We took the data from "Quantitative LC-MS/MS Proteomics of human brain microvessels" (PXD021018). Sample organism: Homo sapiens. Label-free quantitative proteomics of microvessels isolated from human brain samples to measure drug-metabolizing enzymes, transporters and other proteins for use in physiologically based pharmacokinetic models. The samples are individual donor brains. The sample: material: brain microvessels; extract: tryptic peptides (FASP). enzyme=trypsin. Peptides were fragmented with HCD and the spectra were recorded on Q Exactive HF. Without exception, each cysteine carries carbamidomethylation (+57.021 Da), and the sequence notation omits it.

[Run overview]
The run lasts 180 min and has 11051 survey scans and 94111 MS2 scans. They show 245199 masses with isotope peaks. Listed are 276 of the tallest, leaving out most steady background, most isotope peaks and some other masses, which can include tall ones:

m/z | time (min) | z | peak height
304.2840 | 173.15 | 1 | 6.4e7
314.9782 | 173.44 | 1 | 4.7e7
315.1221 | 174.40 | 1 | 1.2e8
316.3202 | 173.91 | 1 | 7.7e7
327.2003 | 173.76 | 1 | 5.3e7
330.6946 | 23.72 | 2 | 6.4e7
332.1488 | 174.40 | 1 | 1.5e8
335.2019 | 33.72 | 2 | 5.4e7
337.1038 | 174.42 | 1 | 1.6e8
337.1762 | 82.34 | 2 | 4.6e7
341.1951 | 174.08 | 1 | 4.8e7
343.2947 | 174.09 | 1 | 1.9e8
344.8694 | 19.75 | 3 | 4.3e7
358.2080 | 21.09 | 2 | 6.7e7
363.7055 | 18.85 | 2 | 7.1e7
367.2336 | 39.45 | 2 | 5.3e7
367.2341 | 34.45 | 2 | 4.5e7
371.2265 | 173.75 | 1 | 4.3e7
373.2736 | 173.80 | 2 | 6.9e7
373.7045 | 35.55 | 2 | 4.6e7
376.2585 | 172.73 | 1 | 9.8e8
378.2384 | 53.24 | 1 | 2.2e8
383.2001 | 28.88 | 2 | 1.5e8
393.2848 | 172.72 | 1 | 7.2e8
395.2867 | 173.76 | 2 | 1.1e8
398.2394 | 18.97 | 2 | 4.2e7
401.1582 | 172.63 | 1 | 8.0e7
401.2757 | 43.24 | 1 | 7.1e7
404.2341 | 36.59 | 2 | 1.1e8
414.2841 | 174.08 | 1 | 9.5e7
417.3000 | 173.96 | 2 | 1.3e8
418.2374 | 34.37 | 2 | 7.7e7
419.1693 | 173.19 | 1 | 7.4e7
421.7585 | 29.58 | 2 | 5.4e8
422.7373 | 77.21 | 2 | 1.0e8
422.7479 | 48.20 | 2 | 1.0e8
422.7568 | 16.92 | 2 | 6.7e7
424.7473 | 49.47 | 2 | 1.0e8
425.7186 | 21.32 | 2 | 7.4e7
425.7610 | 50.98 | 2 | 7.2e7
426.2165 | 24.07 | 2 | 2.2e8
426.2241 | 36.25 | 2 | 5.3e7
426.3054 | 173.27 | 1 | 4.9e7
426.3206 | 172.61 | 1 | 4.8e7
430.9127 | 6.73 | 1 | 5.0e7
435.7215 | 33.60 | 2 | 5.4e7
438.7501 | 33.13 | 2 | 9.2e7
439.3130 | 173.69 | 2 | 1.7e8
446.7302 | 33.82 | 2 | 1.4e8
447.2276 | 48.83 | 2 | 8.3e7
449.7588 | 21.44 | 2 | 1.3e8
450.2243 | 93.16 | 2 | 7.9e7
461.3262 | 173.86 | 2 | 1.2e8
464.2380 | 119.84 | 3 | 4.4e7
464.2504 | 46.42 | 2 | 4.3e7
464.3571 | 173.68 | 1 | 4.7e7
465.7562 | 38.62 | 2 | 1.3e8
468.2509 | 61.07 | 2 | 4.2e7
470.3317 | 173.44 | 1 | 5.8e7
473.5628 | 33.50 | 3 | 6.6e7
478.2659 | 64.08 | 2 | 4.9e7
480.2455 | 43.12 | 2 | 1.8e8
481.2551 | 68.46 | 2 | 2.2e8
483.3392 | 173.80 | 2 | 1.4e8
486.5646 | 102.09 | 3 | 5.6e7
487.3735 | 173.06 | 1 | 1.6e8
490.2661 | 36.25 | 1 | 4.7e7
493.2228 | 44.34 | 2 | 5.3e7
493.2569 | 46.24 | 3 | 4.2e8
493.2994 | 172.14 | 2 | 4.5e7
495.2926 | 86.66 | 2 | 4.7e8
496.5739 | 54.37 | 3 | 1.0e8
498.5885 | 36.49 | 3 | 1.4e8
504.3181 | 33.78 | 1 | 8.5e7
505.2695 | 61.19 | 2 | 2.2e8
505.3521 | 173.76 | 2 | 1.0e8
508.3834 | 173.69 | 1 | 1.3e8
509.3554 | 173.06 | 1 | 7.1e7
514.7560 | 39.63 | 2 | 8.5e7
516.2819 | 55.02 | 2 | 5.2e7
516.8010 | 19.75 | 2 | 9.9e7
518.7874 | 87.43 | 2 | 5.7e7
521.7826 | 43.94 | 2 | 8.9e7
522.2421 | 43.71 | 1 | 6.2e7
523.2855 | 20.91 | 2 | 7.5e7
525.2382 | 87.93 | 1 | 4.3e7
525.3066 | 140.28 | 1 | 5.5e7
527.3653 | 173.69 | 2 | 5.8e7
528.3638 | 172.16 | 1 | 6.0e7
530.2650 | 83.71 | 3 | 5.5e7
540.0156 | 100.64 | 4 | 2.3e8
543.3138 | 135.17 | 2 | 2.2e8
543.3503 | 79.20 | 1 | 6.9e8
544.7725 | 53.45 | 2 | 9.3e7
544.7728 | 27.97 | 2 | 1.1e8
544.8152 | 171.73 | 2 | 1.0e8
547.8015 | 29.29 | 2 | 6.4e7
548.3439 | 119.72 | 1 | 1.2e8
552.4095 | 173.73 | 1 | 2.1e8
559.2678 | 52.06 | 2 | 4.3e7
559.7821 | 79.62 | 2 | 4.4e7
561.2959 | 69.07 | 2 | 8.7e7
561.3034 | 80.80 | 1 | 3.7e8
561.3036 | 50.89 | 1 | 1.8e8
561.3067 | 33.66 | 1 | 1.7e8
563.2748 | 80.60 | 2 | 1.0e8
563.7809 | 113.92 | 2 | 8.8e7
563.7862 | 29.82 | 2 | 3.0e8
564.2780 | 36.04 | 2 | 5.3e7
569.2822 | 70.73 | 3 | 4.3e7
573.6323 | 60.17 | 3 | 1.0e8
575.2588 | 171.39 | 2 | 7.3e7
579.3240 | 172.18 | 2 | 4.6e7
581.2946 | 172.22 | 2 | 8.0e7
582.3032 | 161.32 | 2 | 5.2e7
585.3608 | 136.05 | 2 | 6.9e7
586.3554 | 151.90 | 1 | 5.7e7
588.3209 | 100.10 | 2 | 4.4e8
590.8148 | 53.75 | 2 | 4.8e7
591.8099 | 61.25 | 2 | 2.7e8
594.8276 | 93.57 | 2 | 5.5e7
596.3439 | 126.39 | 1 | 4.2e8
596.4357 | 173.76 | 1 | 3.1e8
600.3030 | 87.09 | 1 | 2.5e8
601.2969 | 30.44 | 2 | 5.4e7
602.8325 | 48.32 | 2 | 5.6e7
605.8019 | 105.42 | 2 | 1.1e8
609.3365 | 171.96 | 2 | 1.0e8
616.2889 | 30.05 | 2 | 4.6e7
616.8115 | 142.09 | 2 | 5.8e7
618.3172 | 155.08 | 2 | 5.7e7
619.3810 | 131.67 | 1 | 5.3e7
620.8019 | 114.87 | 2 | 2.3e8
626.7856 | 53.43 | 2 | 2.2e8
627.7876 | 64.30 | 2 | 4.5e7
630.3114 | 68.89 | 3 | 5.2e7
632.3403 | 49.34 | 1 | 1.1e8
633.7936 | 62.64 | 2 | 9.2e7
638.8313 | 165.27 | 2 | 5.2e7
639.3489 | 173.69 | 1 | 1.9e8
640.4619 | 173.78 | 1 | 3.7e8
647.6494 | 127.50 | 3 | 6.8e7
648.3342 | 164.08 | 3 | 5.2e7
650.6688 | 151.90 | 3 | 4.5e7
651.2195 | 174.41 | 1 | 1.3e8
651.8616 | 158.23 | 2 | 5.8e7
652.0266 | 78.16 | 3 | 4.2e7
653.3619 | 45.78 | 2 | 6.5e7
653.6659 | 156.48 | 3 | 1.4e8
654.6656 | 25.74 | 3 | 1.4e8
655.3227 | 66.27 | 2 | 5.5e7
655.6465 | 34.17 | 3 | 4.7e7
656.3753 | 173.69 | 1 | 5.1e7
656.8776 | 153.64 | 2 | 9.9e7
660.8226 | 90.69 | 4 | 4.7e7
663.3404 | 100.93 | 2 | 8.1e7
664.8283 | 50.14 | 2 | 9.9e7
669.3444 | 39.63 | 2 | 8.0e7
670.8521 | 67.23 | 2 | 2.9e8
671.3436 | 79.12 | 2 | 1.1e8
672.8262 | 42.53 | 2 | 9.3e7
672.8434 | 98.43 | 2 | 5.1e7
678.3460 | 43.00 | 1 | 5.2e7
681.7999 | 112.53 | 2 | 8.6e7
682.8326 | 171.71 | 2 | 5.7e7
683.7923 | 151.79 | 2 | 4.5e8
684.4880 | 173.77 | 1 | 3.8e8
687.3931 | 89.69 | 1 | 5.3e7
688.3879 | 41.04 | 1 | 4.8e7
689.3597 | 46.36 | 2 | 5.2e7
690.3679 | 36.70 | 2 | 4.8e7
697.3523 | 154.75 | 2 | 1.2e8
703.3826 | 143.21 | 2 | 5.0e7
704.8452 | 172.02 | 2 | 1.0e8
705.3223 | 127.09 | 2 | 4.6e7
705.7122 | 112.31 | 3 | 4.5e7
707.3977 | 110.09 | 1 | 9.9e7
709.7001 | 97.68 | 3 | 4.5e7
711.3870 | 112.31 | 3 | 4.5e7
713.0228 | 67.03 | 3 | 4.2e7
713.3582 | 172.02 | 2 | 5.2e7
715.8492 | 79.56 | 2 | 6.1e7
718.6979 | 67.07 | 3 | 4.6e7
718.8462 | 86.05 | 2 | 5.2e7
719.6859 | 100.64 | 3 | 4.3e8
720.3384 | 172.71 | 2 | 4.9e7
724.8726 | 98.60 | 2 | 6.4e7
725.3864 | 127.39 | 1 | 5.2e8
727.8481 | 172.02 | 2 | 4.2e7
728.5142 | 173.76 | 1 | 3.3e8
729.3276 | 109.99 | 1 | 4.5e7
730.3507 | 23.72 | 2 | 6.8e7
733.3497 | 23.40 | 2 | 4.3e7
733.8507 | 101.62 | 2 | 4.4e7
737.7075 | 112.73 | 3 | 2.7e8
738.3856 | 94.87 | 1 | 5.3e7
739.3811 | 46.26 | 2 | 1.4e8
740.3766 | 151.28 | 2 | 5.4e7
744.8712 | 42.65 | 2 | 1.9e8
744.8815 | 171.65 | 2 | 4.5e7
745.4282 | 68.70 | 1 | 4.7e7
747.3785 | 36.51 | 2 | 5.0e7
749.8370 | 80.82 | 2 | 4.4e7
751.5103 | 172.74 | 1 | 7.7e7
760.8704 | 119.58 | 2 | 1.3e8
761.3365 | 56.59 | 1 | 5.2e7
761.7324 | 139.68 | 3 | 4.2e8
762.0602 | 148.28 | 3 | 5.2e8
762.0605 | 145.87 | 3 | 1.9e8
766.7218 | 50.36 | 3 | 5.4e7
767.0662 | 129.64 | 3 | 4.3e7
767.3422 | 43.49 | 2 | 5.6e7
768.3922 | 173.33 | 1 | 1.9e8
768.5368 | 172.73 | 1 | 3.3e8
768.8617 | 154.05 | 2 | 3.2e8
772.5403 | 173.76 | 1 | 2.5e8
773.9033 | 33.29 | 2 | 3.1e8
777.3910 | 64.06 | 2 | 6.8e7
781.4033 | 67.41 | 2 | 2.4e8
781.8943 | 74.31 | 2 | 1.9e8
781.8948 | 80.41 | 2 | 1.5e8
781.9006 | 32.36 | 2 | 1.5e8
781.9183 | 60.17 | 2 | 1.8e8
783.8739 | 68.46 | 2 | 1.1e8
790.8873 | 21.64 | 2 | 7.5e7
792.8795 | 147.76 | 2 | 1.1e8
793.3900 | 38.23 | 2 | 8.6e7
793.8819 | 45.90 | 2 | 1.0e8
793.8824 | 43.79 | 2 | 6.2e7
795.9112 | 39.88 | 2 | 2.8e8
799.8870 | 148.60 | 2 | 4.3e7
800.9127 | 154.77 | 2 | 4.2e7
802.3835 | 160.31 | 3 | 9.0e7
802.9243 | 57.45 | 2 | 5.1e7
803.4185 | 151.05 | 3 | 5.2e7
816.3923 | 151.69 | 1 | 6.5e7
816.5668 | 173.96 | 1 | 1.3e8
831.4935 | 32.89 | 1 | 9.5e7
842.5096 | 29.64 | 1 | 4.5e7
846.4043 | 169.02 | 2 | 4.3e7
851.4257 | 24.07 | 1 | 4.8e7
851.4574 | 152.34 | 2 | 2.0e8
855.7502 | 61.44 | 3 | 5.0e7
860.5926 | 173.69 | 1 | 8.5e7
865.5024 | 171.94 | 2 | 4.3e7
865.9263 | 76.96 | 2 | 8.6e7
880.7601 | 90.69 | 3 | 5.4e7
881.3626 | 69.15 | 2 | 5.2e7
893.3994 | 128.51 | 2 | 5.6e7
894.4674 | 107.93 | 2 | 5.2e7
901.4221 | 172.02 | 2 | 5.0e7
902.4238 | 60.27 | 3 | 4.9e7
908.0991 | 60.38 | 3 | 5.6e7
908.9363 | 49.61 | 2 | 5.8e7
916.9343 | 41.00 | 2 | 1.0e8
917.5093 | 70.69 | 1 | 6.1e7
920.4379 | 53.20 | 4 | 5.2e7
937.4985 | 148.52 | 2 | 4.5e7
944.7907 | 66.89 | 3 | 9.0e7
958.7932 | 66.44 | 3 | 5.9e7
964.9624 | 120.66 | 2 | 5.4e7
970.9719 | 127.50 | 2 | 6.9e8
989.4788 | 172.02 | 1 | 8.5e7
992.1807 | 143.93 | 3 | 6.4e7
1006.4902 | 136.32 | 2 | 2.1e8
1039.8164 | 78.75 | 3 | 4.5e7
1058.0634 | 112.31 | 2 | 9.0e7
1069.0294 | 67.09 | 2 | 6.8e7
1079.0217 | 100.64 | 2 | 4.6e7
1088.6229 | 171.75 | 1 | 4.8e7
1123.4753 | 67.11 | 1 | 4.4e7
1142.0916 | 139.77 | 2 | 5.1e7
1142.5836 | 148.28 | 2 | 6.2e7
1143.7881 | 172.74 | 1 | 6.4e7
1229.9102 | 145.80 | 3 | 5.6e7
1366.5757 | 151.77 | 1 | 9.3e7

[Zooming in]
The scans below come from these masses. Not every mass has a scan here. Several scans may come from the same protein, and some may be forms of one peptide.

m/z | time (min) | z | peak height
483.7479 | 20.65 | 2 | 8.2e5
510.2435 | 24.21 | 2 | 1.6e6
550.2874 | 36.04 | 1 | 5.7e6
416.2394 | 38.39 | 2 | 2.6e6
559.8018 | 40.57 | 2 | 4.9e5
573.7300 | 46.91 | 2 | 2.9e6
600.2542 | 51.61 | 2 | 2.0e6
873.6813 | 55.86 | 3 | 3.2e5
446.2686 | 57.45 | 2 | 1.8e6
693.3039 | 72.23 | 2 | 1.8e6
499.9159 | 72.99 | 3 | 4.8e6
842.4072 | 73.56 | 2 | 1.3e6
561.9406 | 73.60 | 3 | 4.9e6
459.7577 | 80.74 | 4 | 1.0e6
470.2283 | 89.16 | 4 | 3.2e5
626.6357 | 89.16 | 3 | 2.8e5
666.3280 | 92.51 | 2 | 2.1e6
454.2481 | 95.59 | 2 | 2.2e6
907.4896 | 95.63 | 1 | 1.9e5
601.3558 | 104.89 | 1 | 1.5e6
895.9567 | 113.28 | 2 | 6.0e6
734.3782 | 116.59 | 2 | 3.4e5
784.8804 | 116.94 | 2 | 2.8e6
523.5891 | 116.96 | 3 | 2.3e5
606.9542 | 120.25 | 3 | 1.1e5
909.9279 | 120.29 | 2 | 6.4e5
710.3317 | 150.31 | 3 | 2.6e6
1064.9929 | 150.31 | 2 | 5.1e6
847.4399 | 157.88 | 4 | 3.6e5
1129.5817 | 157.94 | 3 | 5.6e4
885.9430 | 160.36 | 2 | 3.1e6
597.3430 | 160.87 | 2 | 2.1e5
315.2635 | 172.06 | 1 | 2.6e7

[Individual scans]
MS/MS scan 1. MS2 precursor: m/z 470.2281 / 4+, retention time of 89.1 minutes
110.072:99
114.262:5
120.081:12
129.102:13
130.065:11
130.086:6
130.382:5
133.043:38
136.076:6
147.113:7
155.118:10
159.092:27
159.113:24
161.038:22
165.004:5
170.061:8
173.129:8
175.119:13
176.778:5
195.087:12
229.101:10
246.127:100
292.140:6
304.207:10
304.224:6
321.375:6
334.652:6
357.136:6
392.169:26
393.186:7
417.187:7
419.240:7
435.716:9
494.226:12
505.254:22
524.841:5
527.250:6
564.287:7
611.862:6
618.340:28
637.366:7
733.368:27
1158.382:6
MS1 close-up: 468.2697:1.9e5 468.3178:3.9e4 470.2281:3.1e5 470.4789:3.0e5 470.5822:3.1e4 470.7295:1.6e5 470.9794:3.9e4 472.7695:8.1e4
Matched peaks: y1 175.119, y3 392.169, y4 505.254, y5 618.340, y6 733.368, y7^2 435.716, y10^2 564.287, a1 133.043, a2 246.127, internal-GH 195.087, internal-PGH 292.140, imm. H 110.072, imm. W 159.092
Assignment: CLPGHWGLSHDLLGCR
Reliability: 90%
From: Laminin subunit beta-2 (LAMB2, P55268)

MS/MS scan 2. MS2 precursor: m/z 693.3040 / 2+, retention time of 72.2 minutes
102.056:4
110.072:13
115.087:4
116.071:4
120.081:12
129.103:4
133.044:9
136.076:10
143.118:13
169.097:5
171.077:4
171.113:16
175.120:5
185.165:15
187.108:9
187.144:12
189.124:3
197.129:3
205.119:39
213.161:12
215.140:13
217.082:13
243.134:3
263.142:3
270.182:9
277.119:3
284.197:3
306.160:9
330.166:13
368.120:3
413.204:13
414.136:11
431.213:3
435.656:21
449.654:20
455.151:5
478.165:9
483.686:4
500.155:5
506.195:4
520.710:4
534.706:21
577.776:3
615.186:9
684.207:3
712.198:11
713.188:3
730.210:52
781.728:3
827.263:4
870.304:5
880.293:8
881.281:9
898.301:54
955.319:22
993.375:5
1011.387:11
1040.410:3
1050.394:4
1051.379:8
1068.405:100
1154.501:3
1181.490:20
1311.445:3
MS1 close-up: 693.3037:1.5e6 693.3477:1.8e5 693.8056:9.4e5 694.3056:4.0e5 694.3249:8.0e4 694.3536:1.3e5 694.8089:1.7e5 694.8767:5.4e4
Matched peaks: y2 205.119, b4 500.155, b5 615.186, b6 730.210, b7 827.263, b7^2 414.136, b8 898.301, b8^2 449.654, b9 1011.387, b9^2 506.195, b10 1068.405, b10^2 534.706, b11 1181.490, y2-18 187.108, b6-18 712.198, b8-18 880.293, b9-18 993.375, b10-18 1050.394, a1 133.044, a8 870.304, a10 1040.410, internal-LG-28 143.118, internal-PA 169.097, internal-LG 171.113, internal-LV-28 185.165, internal-LV 213.161, internal-GLV 270.182, internal-LGL 284.197, internal-HDD 368.120, internal-DSHD 455.151, imm. H 110.072
Assignment: CDSHDDPALGLVS
Reliability: 99%
From: Laminin subunit beta-2 (LAMB2, P55268)

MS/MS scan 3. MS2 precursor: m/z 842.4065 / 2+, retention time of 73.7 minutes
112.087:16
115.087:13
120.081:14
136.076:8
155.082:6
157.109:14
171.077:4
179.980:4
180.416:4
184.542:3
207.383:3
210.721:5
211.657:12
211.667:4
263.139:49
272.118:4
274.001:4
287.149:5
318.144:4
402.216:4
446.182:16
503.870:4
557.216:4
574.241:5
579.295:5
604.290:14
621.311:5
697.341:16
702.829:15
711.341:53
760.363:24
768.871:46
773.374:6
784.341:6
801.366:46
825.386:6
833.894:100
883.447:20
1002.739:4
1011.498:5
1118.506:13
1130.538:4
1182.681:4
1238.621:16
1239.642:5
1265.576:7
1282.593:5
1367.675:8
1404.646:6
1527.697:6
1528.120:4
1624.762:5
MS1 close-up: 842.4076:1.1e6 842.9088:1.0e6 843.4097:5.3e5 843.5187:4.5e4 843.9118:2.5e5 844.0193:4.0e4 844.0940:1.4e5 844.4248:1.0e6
Matched peaks: y2 263.139, y7 883.447, y8 1011.498, y10 1238.621, y11 1367.675, y12 1527.697, b3 446.182, b4 574.241, b6 801.366, b9 1118.506, b10 1265.576, b11^2 711.341, y3-17 402.216, b4-17 557.216, b6-17 784.341, b11-17 1404.646, b11-17^2 702.829, a6 773.374, p-17^2 833.894, internal-PG 155.082, internal-PGY 318.144, internal-PGYFR 621.311, imm. R-17 112.087, imm. F 120.081, imm. Y 136.076
Assignment: RCEQVQPGYFRPF
Reliability: 99%
From: Laminin subunit beta-2 (LAMB2, P55268)

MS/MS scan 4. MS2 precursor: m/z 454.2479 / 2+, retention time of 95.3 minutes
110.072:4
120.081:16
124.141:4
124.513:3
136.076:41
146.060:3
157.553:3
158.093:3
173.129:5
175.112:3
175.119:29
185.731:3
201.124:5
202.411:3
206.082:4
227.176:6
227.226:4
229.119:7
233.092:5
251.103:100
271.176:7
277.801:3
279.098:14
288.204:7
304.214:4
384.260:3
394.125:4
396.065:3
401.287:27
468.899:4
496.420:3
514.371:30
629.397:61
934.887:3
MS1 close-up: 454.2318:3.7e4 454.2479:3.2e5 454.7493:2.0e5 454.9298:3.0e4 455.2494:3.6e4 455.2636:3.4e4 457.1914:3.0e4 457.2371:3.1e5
Matched peaks: y1 175.119, y2 288.204, y3 401.287, y4 514.371, y5 629.397, b2 279.098, b3 394.125, y1-17 158.093, y2-17 271.176, y3-17 384.260, a2 251.103, internal-DL-28 201.124, internal-LL 227.176, internal-DL 229.119, imm. Y 136.076
Assignment: DYDLLLR
Reliability: 99%
From: Laminin subunit beta-2 (LAMB2, P55268)

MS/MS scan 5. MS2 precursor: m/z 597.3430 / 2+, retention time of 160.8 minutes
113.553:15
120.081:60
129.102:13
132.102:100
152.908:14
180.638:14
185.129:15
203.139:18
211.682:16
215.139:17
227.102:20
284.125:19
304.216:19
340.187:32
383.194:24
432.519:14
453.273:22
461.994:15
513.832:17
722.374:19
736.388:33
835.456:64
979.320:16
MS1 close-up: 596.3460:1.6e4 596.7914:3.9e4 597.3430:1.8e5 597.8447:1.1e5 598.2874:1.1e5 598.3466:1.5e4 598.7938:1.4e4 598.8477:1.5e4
Matched peaks: y1 132.102, y2 203.139, b3 340.187, b4 453.273, b7 736.388, b8 835.456, y2-18 185.129, internal-PE 227.102, internal-PAD 284.125, internal-PADV 383.194
Assignment: IPEIPADVVGAL
Reliability: 99%
From: WASH complex subunit 5 (WASHC5, Q12768)

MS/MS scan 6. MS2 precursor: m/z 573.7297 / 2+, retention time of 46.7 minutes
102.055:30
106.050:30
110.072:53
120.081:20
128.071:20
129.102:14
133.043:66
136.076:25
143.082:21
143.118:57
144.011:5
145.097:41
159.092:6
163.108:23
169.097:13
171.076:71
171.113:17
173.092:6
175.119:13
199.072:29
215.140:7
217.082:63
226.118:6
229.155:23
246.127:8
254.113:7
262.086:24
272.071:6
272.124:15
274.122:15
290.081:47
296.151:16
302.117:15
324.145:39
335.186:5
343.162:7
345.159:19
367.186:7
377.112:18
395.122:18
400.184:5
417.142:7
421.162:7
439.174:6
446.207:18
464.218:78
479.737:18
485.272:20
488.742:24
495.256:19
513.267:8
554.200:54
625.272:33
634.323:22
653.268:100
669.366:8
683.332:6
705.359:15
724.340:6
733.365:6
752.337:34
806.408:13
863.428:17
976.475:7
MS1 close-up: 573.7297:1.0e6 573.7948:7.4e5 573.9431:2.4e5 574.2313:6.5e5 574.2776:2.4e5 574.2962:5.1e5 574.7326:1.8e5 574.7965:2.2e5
Matched peaks: y1 106.050, y3 395.122, b2 324.145, b3 439.174, b4 554.200, b5 653.268, b6 752.337, y2-18 217.082, y3-18 377.112, b3-18 421.162, a2 296.151, a5 625.272, a6 724.340, internal-WDD 417.142, imm. E 102.055, imm. H 110.072, imm. C(cam) 133.043, imm. W 159.092
Assignment: HWDDVVCES
Reliability: 99%
From: Laminin subunit beta-2 (LAMB2, P55268)

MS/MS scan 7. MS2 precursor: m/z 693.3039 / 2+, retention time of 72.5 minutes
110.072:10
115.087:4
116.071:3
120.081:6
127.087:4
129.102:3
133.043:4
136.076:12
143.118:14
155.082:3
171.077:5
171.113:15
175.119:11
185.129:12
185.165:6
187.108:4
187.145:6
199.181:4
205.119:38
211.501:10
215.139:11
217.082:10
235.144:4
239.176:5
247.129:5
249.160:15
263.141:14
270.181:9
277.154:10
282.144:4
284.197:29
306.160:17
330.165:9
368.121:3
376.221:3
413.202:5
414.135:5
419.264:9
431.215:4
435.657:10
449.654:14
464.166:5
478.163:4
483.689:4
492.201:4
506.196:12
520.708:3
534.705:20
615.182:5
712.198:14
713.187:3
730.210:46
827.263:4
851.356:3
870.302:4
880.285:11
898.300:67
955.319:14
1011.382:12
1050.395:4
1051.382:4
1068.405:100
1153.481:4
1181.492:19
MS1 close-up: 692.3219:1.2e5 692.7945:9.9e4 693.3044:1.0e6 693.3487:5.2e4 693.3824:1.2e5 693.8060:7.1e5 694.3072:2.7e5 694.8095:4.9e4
The same precursor as scan 2 and at about the same time. Shared peaks include scan 2's b8, b8^2, b9, b9^2, b10, b10^2, b11 and y2.
Matched peaks: y2 205.119, b5 615.182, b6 730.210, b7 827.263, b7^2 414.135, b8 898.300, b8^2 449.654, b9 1011.382, b9^2 506.196, b10 1068.405, b10^2 534.705, b11 1181.492, y2-18 187.108, b6-18 712.198, b8-18 880.285, b10-18 1050.395, a1 133.043, a8 870.302, internal-LG-28 143.118, internal-LG 171.113, internal-AL 185.129, internal-GLV 270.181, internal-LGL 284.197, internal-HDD 368.121, imm. H 110.072
Assignment: CDSHDDPALGLVS
Reliability: 99%
From: Laminin subunit beta-2 (LAMB2, P55268)

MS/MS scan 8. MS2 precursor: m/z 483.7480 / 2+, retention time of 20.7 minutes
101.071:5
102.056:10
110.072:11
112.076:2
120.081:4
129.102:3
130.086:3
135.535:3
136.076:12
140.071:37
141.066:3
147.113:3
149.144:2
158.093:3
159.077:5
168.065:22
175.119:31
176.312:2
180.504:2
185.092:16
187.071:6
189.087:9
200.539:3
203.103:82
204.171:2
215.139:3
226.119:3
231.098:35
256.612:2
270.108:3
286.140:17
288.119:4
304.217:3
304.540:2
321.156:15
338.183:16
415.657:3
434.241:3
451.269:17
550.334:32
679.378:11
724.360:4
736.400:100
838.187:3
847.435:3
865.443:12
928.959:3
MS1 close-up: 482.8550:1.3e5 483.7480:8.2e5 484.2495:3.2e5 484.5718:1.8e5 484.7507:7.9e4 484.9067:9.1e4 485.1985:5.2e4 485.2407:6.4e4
Matched peaks: y1 175.119, y2 338.183, y3 451.269, y4 550.334, y5 679.378, y6 736.400, y7 865.443, b2 231.098, b3 288.119, y1-17 158.093, y2-17 321.156, y3-17 434.241, y7-18 847.435, b3-18 270.108, a2 203.103, internal-EG-28 159.077, internal-EG 187.071, internal-GEV 286.140, imm. E 102.056, imm. Y 136.076
Assignment: TEGEVIYR
Reliability: 99%
From: Laminin subunit beta-2 (LAMB2, P55268)

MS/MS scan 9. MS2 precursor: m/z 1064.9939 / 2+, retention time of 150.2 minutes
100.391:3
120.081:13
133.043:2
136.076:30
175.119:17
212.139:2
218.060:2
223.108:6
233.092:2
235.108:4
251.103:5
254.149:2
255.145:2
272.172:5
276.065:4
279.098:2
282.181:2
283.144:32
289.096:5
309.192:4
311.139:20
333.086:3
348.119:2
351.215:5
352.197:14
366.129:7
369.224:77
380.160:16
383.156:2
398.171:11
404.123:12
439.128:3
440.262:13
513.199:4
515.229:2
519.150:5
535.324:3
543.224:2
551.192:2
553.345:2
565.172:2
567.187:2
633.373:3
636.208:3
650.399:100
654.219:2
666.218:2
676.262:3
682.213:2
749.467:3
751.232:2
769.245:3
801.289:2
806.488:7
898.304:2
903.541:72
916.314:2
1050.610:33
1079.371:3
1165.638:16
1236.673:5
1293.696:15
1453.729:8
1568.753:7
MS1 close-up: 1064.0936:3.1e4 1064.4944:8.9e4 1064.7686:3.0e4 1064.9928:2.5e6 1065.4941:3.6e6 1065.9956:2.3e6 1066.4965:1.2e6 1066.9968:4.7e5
Matched peaks: y1 175.119, y2 272.172, y3 369.224, y4 440.262, y5 553.345, y6 650.399, y7 749.467, y8 806.488, y9 903.541, y10 1050.610, y11 1165.638, y12 1236.673, y13 1293.696, y14 1453.729, y15 1568.753, b2 311.139, b3 398.171, b5 676.262, b9 1079.371, y2-17 255.145, y3-18 351.215, y3-17 352.197, y6-17 633.373, b3-18 380.160, b4-18 543.224, a2 283.144, internal-CG 218.060, internal-SY-28 223.108, internal-SY-18 233.092, internal-FS 235.108, internal-SY 251.103, internal-PGV 254.149, internal-DC 276.065, internal-YD 279.098, internal-PLA 282.181, internal-CGA 289.096, internal-DCG 333.086, internal-SYD-18 348.119, internal-SYD 366.129, internal-DCGA 404.123, internal-YDC 439.128, internal-FSYD 513.199, internal-PGVPLA 535.324, imm. F 120.081, imm. C(cam) 133.043, imm. Y 136.076
Assignment: YFSYDCGADFPGVPLAPPR
Reliability: 99%
From: Laminin subunit beta-2 (LAMB2, P55268)

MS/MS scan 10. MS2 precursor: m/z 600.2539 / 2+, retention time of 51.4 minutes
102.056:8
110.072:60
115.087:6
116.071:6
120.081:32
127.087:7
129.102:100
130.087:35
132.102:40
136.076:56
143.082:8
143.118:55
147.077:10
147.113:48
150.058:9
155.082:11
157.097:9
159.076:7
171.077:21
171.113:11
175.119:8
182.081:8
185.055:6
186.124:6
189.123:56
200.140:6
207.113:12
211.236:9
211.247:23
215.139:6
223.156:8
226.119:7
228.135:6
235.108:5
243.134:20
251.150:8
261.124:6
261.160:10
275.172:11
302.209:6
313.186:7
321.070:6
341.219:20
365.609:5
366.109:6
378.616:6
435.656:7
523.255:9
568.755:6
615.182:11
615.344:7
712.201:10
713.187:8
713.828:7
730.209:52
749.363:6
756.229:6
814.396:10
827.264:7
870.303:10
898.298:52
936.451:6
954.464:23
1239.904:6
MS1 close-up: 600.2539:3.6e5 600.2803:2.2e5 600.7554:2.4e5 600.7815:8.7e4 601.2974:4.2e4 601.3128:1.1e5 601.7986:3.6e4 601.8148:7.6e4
Against scan 7, this peptide measures about 186.10 Da lighter. Shared peaks include that scan's b5, b6, b7 and b8.
Matched peaks: y1 132.102, y2 189.123, y3 302.209, b5 615.182, b6 730.209, b6^2 365.609, b7 827.264, b8 898.298, y2-18 171.113, b6-18 712.201, a8 870.303, imm. H 110.072
Assignment: CDSHDDPALGL
Reliability: 99%
From: Laminin subunit beta-2 (LAMB2, P55268)

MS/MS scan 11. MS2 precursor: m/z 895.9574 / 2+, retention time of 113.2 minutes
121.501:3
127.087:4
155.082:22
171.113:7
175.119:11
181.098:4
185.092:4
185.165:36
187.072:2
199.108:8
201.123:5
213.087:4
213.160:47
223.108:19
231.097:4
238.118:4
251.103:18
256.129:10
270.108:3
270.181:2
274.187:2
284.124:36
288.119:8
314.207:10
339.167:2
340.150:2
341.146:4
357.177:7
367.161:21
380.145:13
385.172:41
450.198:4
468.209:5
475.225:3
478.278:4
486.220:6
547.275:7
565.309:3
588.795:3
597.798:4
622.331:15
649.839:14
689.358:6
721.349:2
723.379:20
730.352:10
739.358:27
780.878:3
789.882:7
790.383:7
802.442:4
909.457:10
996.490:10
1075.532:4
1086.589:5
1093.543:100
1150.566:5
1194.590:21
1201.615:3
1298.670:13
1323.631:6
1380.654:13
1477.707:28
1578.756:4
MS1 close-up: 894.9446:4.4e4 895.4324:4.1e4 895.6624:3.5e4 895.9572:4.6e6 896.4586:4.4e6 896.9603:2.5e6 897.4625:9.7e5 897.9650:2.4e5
Matched peaks: y1 175.119, y2 274.187, y4 478.278, y5 565.309, y6 622.331, y7 723.379, y8 909.457, y9 996.490, y10 1093.543, y10^2 547.275, y11 1194.590, y11^2 597.798, y12 1323.631, y13 1380.654, y14 1477.707, y14^2 739.358, y15 1578.756, y15^2 789.882, b2 213.160, b3 314.207, y10-18 1075.532, y11-18^2 588.795, y14-18^2 730.352, y15-18^2 780.878, a2 185.165, internal-PG-28 127.087, internal-PG 155.082, internal-TP-28 171.113, internal-TP-18 181.098, internal-PS 185.092, internal-GE 187.072, internal-TP 199.108, internal-VT 201.123, internal-ET-18 213.087, internal-ET 231.097, internal-TPG-18 238.118, internal-TPG 256.129, internal-GET-18 270.108, internal-PGE 284.124, internal-GET 288.119, internal-TPGE 385.172, y15^2 isotope 790.383
Assignment: LVTPGETPSWTGSGFVR
Reliability: 99%
From: Laminin subunit beta-2 (LAMB2, P55268)

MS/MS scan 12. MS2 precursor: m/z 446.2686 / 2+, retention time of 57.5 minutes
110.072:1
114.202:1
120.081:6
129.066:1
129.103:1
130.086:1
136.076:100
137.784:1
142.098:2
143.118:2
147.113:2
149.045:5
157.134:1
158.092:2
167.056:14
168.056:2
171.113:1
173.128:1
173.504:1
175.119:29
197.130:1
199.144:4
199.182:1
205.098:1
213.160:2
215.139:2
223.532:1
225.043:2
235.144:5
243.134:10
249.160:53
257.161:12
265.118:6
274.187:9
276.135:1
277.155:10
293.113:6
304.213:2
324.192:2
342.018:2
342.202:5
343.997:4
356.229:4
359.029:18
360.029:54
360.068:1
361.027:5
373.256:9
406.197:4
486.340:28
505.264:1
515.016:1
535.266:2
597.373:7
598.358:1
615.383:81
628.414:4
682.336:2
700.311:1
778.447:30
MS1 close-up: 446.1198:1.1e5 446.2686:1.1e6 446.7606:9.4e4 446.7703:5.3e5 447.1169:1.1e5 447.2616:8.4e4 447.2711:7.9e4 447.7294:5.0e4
Matched peaks: y1 175.119, y2 274.187, y3 373.256, y4 486.340, y5 615.383, y6 778.447, b2 277.155, b3 406.197, y1-17 158.092, y2-17 257.161, y3-17 356.229, y5-18 597.373, y5-17 598.358, a2 249.160, internal-VV 199.144, internal-LV 213.160, internal-EL-28 215.139, internal-EL 243.134, internal-YE-28 265.118, internal-YE 293.113, internal-ELV-18 324.192, internal-ELV 342.202, internal-YELV 505.264, imm. Y 136.076
Assignment: LYELVVR
Reliability: 99%
From: Laminin subunit beta-2 (LAMB2, P55268)

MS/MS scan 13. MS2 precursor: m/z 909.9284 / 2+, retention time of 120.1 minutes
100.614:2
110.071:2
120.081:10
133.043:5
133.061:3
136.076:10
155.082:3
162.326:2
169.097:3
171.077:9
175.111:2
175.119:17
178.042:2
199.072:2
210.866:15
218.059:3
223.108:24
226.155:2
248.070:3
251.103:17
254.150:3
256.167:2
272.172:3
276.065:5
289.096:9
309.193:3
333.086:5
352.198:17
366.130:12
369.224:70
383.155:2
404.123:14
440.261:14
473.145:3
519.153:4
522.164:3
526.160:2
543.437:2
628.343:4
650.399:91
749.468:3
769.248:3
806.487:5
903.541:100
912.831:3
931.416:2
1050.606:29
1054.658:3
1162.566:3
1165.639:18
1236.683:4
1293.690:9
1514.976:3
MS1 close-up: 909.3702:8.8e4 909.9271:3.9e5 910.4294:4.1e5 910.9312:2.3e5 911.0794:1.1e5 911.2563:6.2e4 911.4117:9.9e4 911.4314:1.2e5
Against scan 9, this peptide measures about 310.13 Da lighter. Shared peaks include that scan's y6, y7, y8, y9, y10, y11, y12 and y13. Shifted by that mass: scan 9's b5 to 366.130 (b3 here), b9 to 769.248 (b7 here).
Matched peaks: y1 175.119, y2 272.172, y3 369.224, y4 440.261, y6 650.399, y7 749.468, y8 806.487, y9 903.541, y10 1050.606, y11 1165.639, y12 1236.683, y13 1293.690, b2 251.103, b3 366.130, b4 526.160, b7 769.248, y3-17 352.198, a2 223.108, internal-PG 155.082, internal-AP 169.097, internal-CG 218.059, internal-DC-28 248.070, internal-PGV 254.150, internal-DC 276.065, internal-CGA 289.096, internal-DCG 333.086, internal-DCGA 404.123, imm. F 120.081, imm. C(cam) 133.043, imm. Y 136.076
Assignment: SYDCGADFPGVPLAPPR
Reliability: 99%
From: Laminin subunit beta-2 (LAMB2, P55268)

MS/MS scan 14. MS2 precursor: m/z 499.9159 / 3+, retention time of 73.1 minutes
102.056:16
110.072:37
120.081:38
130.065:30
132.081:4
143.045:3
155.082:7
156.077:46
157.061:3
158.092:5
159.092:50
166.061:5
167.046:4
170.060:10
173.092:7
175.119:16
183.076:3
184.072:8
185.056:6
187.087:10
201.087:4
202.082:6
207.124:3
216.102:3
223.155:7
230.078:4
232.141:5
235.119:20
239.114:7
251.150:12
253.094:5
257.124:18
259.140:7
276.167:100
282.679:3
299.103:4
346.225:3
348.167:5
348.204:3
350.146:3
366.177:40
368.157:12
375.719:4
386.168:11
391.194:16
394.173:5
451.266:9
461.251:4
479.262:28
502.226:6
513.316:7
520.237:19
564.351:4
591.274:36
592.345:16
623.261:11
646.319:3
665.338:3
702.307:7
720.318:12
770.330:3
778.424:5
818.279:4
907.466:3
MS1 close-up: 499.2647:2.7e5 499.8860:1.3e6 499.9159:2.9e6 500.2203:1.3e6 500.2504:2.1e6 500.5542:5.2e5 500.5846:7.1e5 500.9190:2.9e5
Matched peaks: y1 175.119, y2 276.167, y3 391.194, y4 520.237, y5 591.274, y6 720.318, b3 366.177, b4 479.262, b5 592.345, b6 778.424, b7 907.466, y1-17 158.092, y2-17 259.140, y4-18 502.226, y6-18 702.307, b3-18 348.167, b4-18 461.251, a4 451.266, a5 564.351, internal-EA-28 173.092, internal-EA-18 183.076, internal-EA 201.087, internal-HL-28 223.155, internal-HL 251.150, internal-DH 253.094, imm. E 102.056, imm. H 110.072, imm. W 159.092
Assignment: LDHLIWEAEDTR
Reliability: 99%
From: Laminin subunit beta-2 (LAMB2, P55268)

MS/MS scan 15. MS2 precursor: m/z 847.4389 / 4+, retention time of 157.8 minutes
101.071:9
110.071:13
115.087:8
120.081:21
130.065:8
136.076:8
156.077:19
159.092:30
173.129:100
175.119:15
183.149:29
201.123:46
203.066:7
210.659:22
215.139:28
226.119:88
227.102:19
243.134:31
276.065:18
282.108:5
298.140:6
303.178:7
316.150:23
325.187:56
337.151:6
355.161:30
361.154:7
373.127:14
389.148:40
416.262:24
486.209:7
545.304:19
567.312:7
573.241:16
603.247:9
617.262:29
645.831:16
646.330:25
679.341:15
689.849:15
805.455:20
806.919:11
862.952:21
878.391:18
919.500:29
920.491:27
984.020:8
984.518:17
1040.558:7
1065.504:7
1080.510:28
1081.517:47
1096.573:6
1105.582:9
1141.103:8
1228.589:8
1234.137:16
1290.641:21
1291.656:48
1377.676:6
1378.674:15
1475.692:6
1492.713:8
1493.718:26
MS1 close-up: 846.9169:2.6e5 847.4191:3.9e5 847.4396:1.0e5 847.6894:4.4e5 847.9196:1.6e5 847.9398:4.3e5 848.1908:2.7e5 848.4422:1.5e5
Matched peaks: y1 156.077, y3 373.127, y4 486.209, y5 573.241, y8 878.391, y12 1228.589, y16^2 862.952, y17^2 919.500, y18^2 984.020, y19^2 1040.558, b2 243.134, b5 567.312, y20-17^2 1096.573, a2 215.139, imm. Q 101.071, imm. H 110.071, imm. W 159.092, y18^2 isotope 984.518
Assignment: LEPQVPEQWAELELIVQRPGPVPAHSLCGH
Reliability: 90%
From: Laminin subunit beta-2 (LAMB2, P55268)

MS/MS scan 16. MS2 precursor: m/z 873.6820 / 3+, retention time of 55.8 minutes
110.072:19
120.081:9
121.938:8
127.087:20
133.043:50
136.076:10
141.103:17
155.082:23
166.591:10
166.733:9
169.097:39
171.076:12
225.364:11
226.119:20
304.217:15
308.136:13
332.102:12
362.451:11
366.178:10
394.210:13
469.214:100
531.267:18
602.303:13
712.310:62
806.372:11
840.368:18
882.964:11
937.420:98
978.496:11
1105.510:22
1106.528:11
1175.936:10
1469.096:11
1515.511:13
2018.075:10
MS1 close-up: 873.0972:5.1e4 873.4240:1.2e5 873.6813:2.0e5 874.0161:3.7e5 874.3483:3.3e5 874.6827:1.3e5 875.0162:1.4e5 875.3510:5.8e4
Matched peaks: y7 712.310, y9 840.368, y10 937.420, y10^2 469.214, y12 1105.510, b3 332.102, internal-PG-28 127.087, internal-AP-28 141.103, internal-PG 155.082, internal-AP 169.097, internal-APG 226.119, internal-PAPGA 394.210, internal-PGAPAH 531.267, imm. H 110.072, imm. F 120.081, imm. C(cam) 133.043, imm. Y 136.076
Assignment: GNCFCYGHASECAPAPGAPAHAEGM
Reliability: 90%
From: Laminin subunit beta-2 (LAMB2, P55268)

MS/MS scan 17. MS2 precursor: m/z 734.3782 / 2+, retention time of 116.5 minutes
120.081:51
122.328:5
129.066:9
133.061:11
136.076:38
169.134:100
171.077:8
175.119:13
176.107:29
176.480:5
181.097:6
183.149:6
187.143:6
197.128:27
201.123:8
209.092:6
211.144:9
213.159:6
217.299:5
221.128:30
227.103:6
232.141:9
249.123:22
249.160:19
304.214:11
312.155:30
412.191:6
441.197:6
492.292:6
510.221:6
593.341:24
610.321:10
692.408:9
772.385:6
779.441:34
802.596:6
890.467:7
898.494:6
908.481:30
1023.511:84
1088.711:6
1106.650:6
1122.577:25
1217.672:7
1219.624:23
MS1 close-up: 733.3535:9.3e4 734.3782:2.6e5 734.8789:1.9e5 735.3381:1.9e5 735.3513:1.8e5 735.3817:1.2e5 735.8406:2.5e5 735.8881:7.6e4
Matched peaks: y1 175.119, y2 232.141, y4 492.292, y5 593.341, y6 692.408, y7 779.441, y8 908.481, y9 1023.511, y10 1122.577, y11 1219.624, y11^2 610.321, b2 249.123, y8-18 890.467, a2 221.128, internal-PV-28 169.134, internal-PV 197.128, internal-VT 201.123, internal-PVD 312.155, internal-PVDE 441.197, imm. F 120.081
Assignment: FTPVDESVTFIGR
Reliability: 99%
From: WASH complex subunit 5 (WASHC5, Q12768)

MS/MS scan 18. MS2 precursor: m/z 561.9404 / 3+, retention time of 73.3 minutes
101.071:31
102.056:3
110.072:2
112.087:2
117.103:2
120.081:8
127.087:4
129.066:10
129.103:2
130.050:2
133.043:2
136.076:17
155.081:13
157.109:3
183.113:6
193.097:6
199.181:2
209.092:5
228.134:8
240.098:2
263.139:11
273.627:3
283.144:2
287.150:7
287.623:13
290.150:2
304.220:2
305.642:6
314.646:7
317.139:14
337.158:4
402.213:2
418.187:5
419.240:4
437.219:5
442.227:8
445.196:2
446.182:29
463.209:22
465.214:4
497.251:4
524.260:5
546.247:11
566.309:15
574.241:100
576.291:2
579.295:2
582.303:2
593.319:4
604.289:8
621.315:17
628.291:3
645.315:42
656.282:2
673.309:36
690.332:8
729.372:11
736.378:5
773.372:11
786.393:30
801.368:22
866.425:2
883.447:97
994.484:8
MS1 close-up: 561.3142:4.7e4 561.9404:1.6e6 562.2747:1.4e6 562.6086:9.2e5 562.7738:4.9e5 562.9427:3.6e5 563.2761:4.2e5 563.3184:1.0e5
Same neutral mass as scan 3, in a different charge state and at about the same time. Recurring here: that scan's b3, b4, b6, y2 and y7.
Matched peaks: y2 263.139, y3 419.240, y4 566.309, y5 729.372, y6 786.393, y7 883.447, y7^2 442.227, b2 317.139, b3 446.182, b4 574.241, b4^2 287.623, b5 673.309, b5^2 337.158, b6 801.368, y3-17 402.213, y7-17 866.425, y8-17 994.484, b5-17 656.282, a3 418.187, a4 546.247, a5 645.315, a6 773.372, internal-PG-28 127.087, internal-PG 155.081, internal-QV 228.134, internal-PGYF 465.214, internal-GYFR 524.260, internal-PGYFR 621.315, imm. Q 101.071, imm. E 102.056, imm. R-17 112.087, imm. F 120.081, imm. C(cam) 133.043, imm. Y 136.076
Assignment: RCEQVQPGYFRPF
Reliability: 99%
From: Laminin subunit beta-2 (LAMB2, P55268)

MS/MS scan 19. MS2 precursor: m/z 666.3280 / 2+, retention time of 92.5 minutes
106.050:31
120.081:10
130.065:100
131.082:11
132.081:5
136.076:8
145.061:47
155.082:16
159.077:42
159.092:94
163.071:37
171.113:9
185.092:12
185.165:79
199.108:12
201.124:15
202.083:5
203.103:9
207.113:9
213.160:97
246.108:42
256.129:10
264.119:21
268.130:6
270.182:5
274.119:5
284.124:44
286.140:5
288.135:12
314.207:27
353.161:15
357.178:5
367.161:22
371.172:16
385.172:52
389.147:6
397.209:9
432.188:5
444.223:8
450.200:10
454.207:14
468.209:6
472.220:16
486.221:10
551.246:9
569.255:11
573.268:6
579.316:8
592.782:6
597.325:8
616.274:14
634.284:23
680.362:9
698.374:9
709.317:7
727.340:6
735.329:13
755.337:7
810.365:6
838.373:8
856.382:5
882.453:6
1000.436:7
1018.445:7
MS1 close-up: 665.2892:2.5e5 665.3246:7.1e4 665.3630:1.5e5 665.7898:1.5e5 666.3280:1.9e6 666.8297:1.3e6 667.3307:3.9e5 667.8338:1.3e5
Compared with scan 11, this peptide measures about 459.26 Da lighter. Shared peaks include that scan's b2 and b3. Shifted by that mass: that scan's y5 to 106.050 (y1 here), y6 to 163.071 (y2 here), y7 to 264.119 (y3 here), y8 to 450.200 (y4 here), y10 to 634.284 (y6 here).
Matched peaks: y1 106.050, y2 163.071, y3 264.119, y4 450.200, y6 634.284, y7 735.329, y10 1018.445, b2 213.160, b3 314.207, b6 597.325, b7 698.374, b9 882.453, y2-18 145.061, y3-18 246.108, y4-18 432.188, y6-18 616.274, y10-18 1000.436, b6-18 579.316, b7-18 680.362, a2 185.165, internal-TG-28 131.082, internal-PG 155.082, internal-TG 159.077, internal-TP-28 171.113, internal-PS 185.092, internal-TP 199.108, internal-VT 201.124, internal-TPG 256.129, internal-TPS-18 268.130, internal-SW 274.119, internal-PGE 284.124, internal-TPS 286.140, internal-WT 288.135, internal-PSW-18 353.161, internal-PSW 371.172, internal-TPGE 385.172, internal-TPSW 472.220, internal-PGETPS 569.255, imm. W 159.092
Assignment: LVTPGETPSWTGS
Reliability: 99%
From: Laminin subunit beta-2 (LAMB2, P55268)

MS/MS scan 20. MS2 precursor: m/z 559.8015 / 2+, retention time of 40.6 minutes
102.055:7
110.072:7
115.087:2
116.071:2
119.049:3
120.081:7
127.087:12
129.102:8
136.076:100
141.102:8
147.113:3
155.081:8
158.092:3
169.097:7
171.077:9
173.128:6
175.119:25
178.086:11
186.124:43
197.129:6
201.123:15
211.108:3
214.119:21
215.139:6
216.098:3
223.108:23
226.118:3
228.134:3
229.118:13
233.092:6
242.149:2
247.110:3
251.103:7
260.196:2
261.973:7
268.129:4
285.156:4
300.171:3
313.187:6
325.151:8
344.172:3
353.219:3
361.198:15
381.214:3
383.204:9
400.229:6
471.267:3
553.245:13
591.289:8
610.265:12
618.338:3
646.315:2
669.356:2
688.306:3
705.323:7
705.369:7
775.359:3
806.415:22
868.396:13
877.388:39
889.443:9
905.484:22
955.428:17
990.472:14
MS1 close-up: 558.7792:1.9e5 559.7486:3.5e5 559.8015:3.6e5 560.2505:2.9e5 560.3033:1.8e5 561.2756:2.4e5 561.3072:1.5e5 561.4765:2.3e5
Matched peaks: y1 175.119, y3 400.229, y4 471.267, y5 618.338, y6 705.369, y7 806.415, y8 905.484, b2 214.119, b3 313.187, y1-17 158.092, y3-17 383.204, a2 186.124, imm. F 120.081
Assignment: NVVTSFAPQR
Reliability: 99%
From: Laminin subunit beta-2 (LAMB2, P55268)

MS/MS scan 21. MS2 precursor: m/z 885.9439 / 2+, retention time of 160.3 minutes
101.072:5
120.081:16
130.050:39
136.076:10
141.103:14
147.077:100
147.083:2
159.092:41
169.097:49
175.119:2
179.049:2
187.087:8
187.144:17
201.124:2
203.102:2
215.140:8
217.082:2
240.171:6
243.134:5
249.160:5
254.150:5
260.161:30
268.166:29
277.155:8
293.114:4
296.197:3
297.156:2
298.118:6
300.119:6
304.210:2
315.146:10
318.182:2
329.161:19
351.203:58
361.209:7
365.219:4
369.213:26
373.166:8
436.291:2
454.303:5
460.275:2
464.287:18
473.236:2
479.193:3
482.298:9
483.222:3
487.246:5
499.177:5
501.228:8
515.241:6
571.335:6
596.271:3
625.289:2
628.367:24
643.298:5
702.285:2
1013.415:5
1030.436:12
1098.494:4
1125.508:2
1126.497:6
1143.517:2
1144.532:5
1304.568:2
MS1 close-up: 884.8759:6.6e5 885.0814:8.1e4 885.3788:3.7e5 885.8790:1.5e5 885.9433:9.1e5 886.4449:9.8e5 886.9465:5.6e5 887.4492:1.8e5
Matched peaks: y1 147.077, y2 260.161, y3 361.209, y4 460.275, y6 628.367, b3 329.161, b4 515.241, b5 643.298, b9 1030.436, b10 1143.517, y1-17 130.050, y2-17 243.134, b5-18 625.289, b9-17 1013.415, b10-18 1125.508, b10-17 1126.497, a4 487.246, internal-PA-28 141.103, internal-PA 169.097, internal-TI-28 187.144, internal-VT 201.124, internal-TI 215.140, internal-SE 217.082, internal-GIP 268.166, internal-WQ 315.146, internal-PAVT 369.213, internal-WW 373.166, internal-PAVTI 482.298, internal-WWQ 501.228, imm. Q 101.072, imm. W 159.092
Assignment: AAWWQSENGIPAVTIQ
Reliability: 99%
From: Laminin subunit beta-2 (LAMB2, P55268)

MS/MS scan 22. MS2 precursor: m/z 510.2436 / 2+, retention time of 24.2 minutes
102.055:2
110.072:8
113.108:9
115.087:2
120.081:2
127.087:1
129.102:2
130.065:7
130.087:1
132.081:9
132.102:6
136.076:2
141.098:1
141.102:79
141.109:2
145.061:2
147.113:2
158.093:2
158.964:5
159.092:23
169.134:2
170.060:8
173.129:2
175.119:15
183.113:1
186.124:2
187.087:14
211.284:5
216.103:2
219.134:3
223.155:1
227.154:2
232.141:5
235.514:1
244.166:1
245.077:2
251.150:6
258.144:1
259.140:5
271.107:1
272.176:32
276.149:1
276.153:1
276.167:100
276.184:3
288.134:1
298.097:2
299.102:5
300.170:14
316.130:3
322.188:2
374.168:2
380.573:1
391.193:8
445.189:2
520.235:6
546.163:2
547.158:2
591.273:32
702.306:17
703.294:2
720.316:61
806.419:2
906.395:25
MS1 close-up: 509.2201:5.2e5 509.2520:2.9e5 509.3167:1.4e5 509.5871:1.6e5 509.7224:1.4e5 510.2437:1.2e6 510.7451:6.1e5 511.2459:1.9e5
Relative to scan 14, the neutral mass is about 478.25 Da lighter. Recurring here: scan 14's y1, y2, y3, y4, y5 and y6. Moved by the same mass: scan 14's b6 to 300.170 (b2 here).
Matched peaks: y1 175.119, y2 276.167, y3 391.193, y4 520.235, y5 591.273, y6 720.316, y7 906.395, b2 300.170, y1-17 158.093, y2-17 259.140, y3-17 374.168, y6-18 702.306, y6-17 703.294, y7-17^2 445.189, a2 272.176, internal-ED 245.077, internal-WE-28 288.134, internal-WE 316.130, imm. E 102.055, imm. W 159.092
Assignment: IWEAEDTR
Reliability: 99%
From: Laminin subunit beta-2 (LAMB2, P55268)

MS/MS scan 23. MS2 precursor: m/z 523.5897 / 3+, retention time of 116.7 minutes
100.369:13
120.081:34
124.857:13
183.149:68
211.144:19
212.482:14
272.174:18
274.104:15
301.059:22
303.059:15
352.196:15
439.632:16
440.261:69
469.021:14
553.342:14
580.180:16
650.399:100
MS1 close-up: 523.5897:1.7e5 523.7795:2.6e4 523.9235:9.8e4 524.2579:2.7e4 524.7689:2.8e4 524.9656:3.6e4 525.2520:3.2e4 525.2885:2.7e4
Relative to scan 13, the neutral mass is about 250.09 Da lighter. The peaks in common include that scan's y2, y4 and y6.
Matched peaks: y2 272.174, y4 440.261, y5 553.342, y6 650.399, y3-17 352.196, internal-PL-28 183.149, internal-PL 211.144, imm. F 120.081
Assignment: DCGADFPGVPLAPPR
Reliability: 90%
From: Laminin subunit beta-2 (LAMB2, P55268)

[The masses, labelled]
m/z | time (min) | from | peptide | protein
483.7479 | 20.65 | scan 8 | TEGEVIYR | LAMB2
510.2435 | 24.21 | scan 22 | IWEAEDTR | LAMB2
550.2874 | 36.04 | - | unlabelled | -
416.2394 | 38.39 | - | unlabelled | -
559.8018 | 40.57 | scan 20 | NVVTSFAPQR | LAMB2
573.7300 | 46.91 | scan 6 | HWDDVVCES | LAMB2
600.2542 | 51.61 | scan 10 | CDSHDDPALGL | LAMB2
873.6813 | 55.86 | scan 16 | GNCFCYGHASECAPAPGAPAHAEGM | LAMB2
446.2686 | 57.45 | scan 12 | LYELVVR | LAMB2
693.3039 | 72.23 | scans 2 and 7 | CDSHDDPALGLVS | LAMB2
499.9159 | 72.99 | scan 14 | LDHLIWEAEDTR | LAMB2
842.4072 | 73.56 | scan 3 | RCEQVQPGYFRPF | LAMB2
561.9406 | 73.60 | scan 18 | RCEQVQPGYFRPF | LAMB2
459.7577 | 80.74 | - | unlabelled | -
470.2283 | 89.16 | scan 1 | CLPGHWGLSHDLLGCR | LAMB2
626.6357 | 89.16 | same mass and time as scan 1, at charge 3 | CLPGHWGLSHDLLGCR | LAMB2
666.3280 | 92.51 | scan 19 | LVTPGETPSWTGS | LAMB2
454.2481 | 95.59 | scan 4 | DYDLLLR | LAMB2
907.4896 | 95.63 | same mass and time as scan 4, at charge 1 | DYDLLLR | LAMB2
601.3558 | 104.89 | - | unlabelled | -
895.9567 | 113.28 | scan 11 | LVTPGETPSWTGSGFVR | LAMB2
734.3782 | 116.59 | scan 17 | FTPVDESVTFIGR | WASHC5
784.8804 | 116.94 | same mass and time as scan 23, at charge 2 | DCGADFPGVPLAPPR | LAMB2
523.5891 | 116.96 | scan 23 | DCGADFPGVPLAPPR | LAMB2
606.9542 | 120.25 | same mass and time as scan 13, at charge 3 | SYDCGADFPGVPLAPPR | LAMB2
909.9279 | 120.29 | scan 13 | SYDCGADFPGVPLAPPR | LAMB2
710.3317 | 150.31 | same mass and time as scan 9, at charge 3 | YFSYDCGADFPGVPLAPPR | LAMB2
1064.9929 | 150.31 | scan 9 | YFSYDCGADFPGVPLAPPR | LAMB2
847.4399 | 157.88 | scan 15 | LEPQVPEQWAELELIVQRPGPVPAHSLCGH | LAMB2
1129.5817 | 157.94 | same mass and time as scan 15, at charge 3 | LEPQVPEQWAELELIVQRPGPVPAHSLCGH | LAMB2
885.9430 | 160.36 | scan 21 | AAWWQSENGIPAVTIQ | LAMB2
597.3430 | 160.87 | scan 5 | IPEIPADVVGAL | WASHC5
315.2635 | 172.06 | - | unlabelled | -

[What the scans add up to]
- Scans 1, 2, 3, 4, 6, 7, 8, 9, 10, 11, 12, 13, 14, 15, 16, 18, 19, 20, 21, 22 and 23: 19 peptides of Laminin subunit beta-2 (LAMB2, P55268). These scans cover residues 110-119, 121-136, 177-204, 213-220, 274-305, 423-435, 505-520, 551-575, 585-601 and 620-656 of its 1798 residues.
- Scans 5 and 17: 2 peptides of WASH complex subunit 5 (WASHC5, Q12768). These scans cover residues 811-823 and 1115-1126 of its 1159 residues.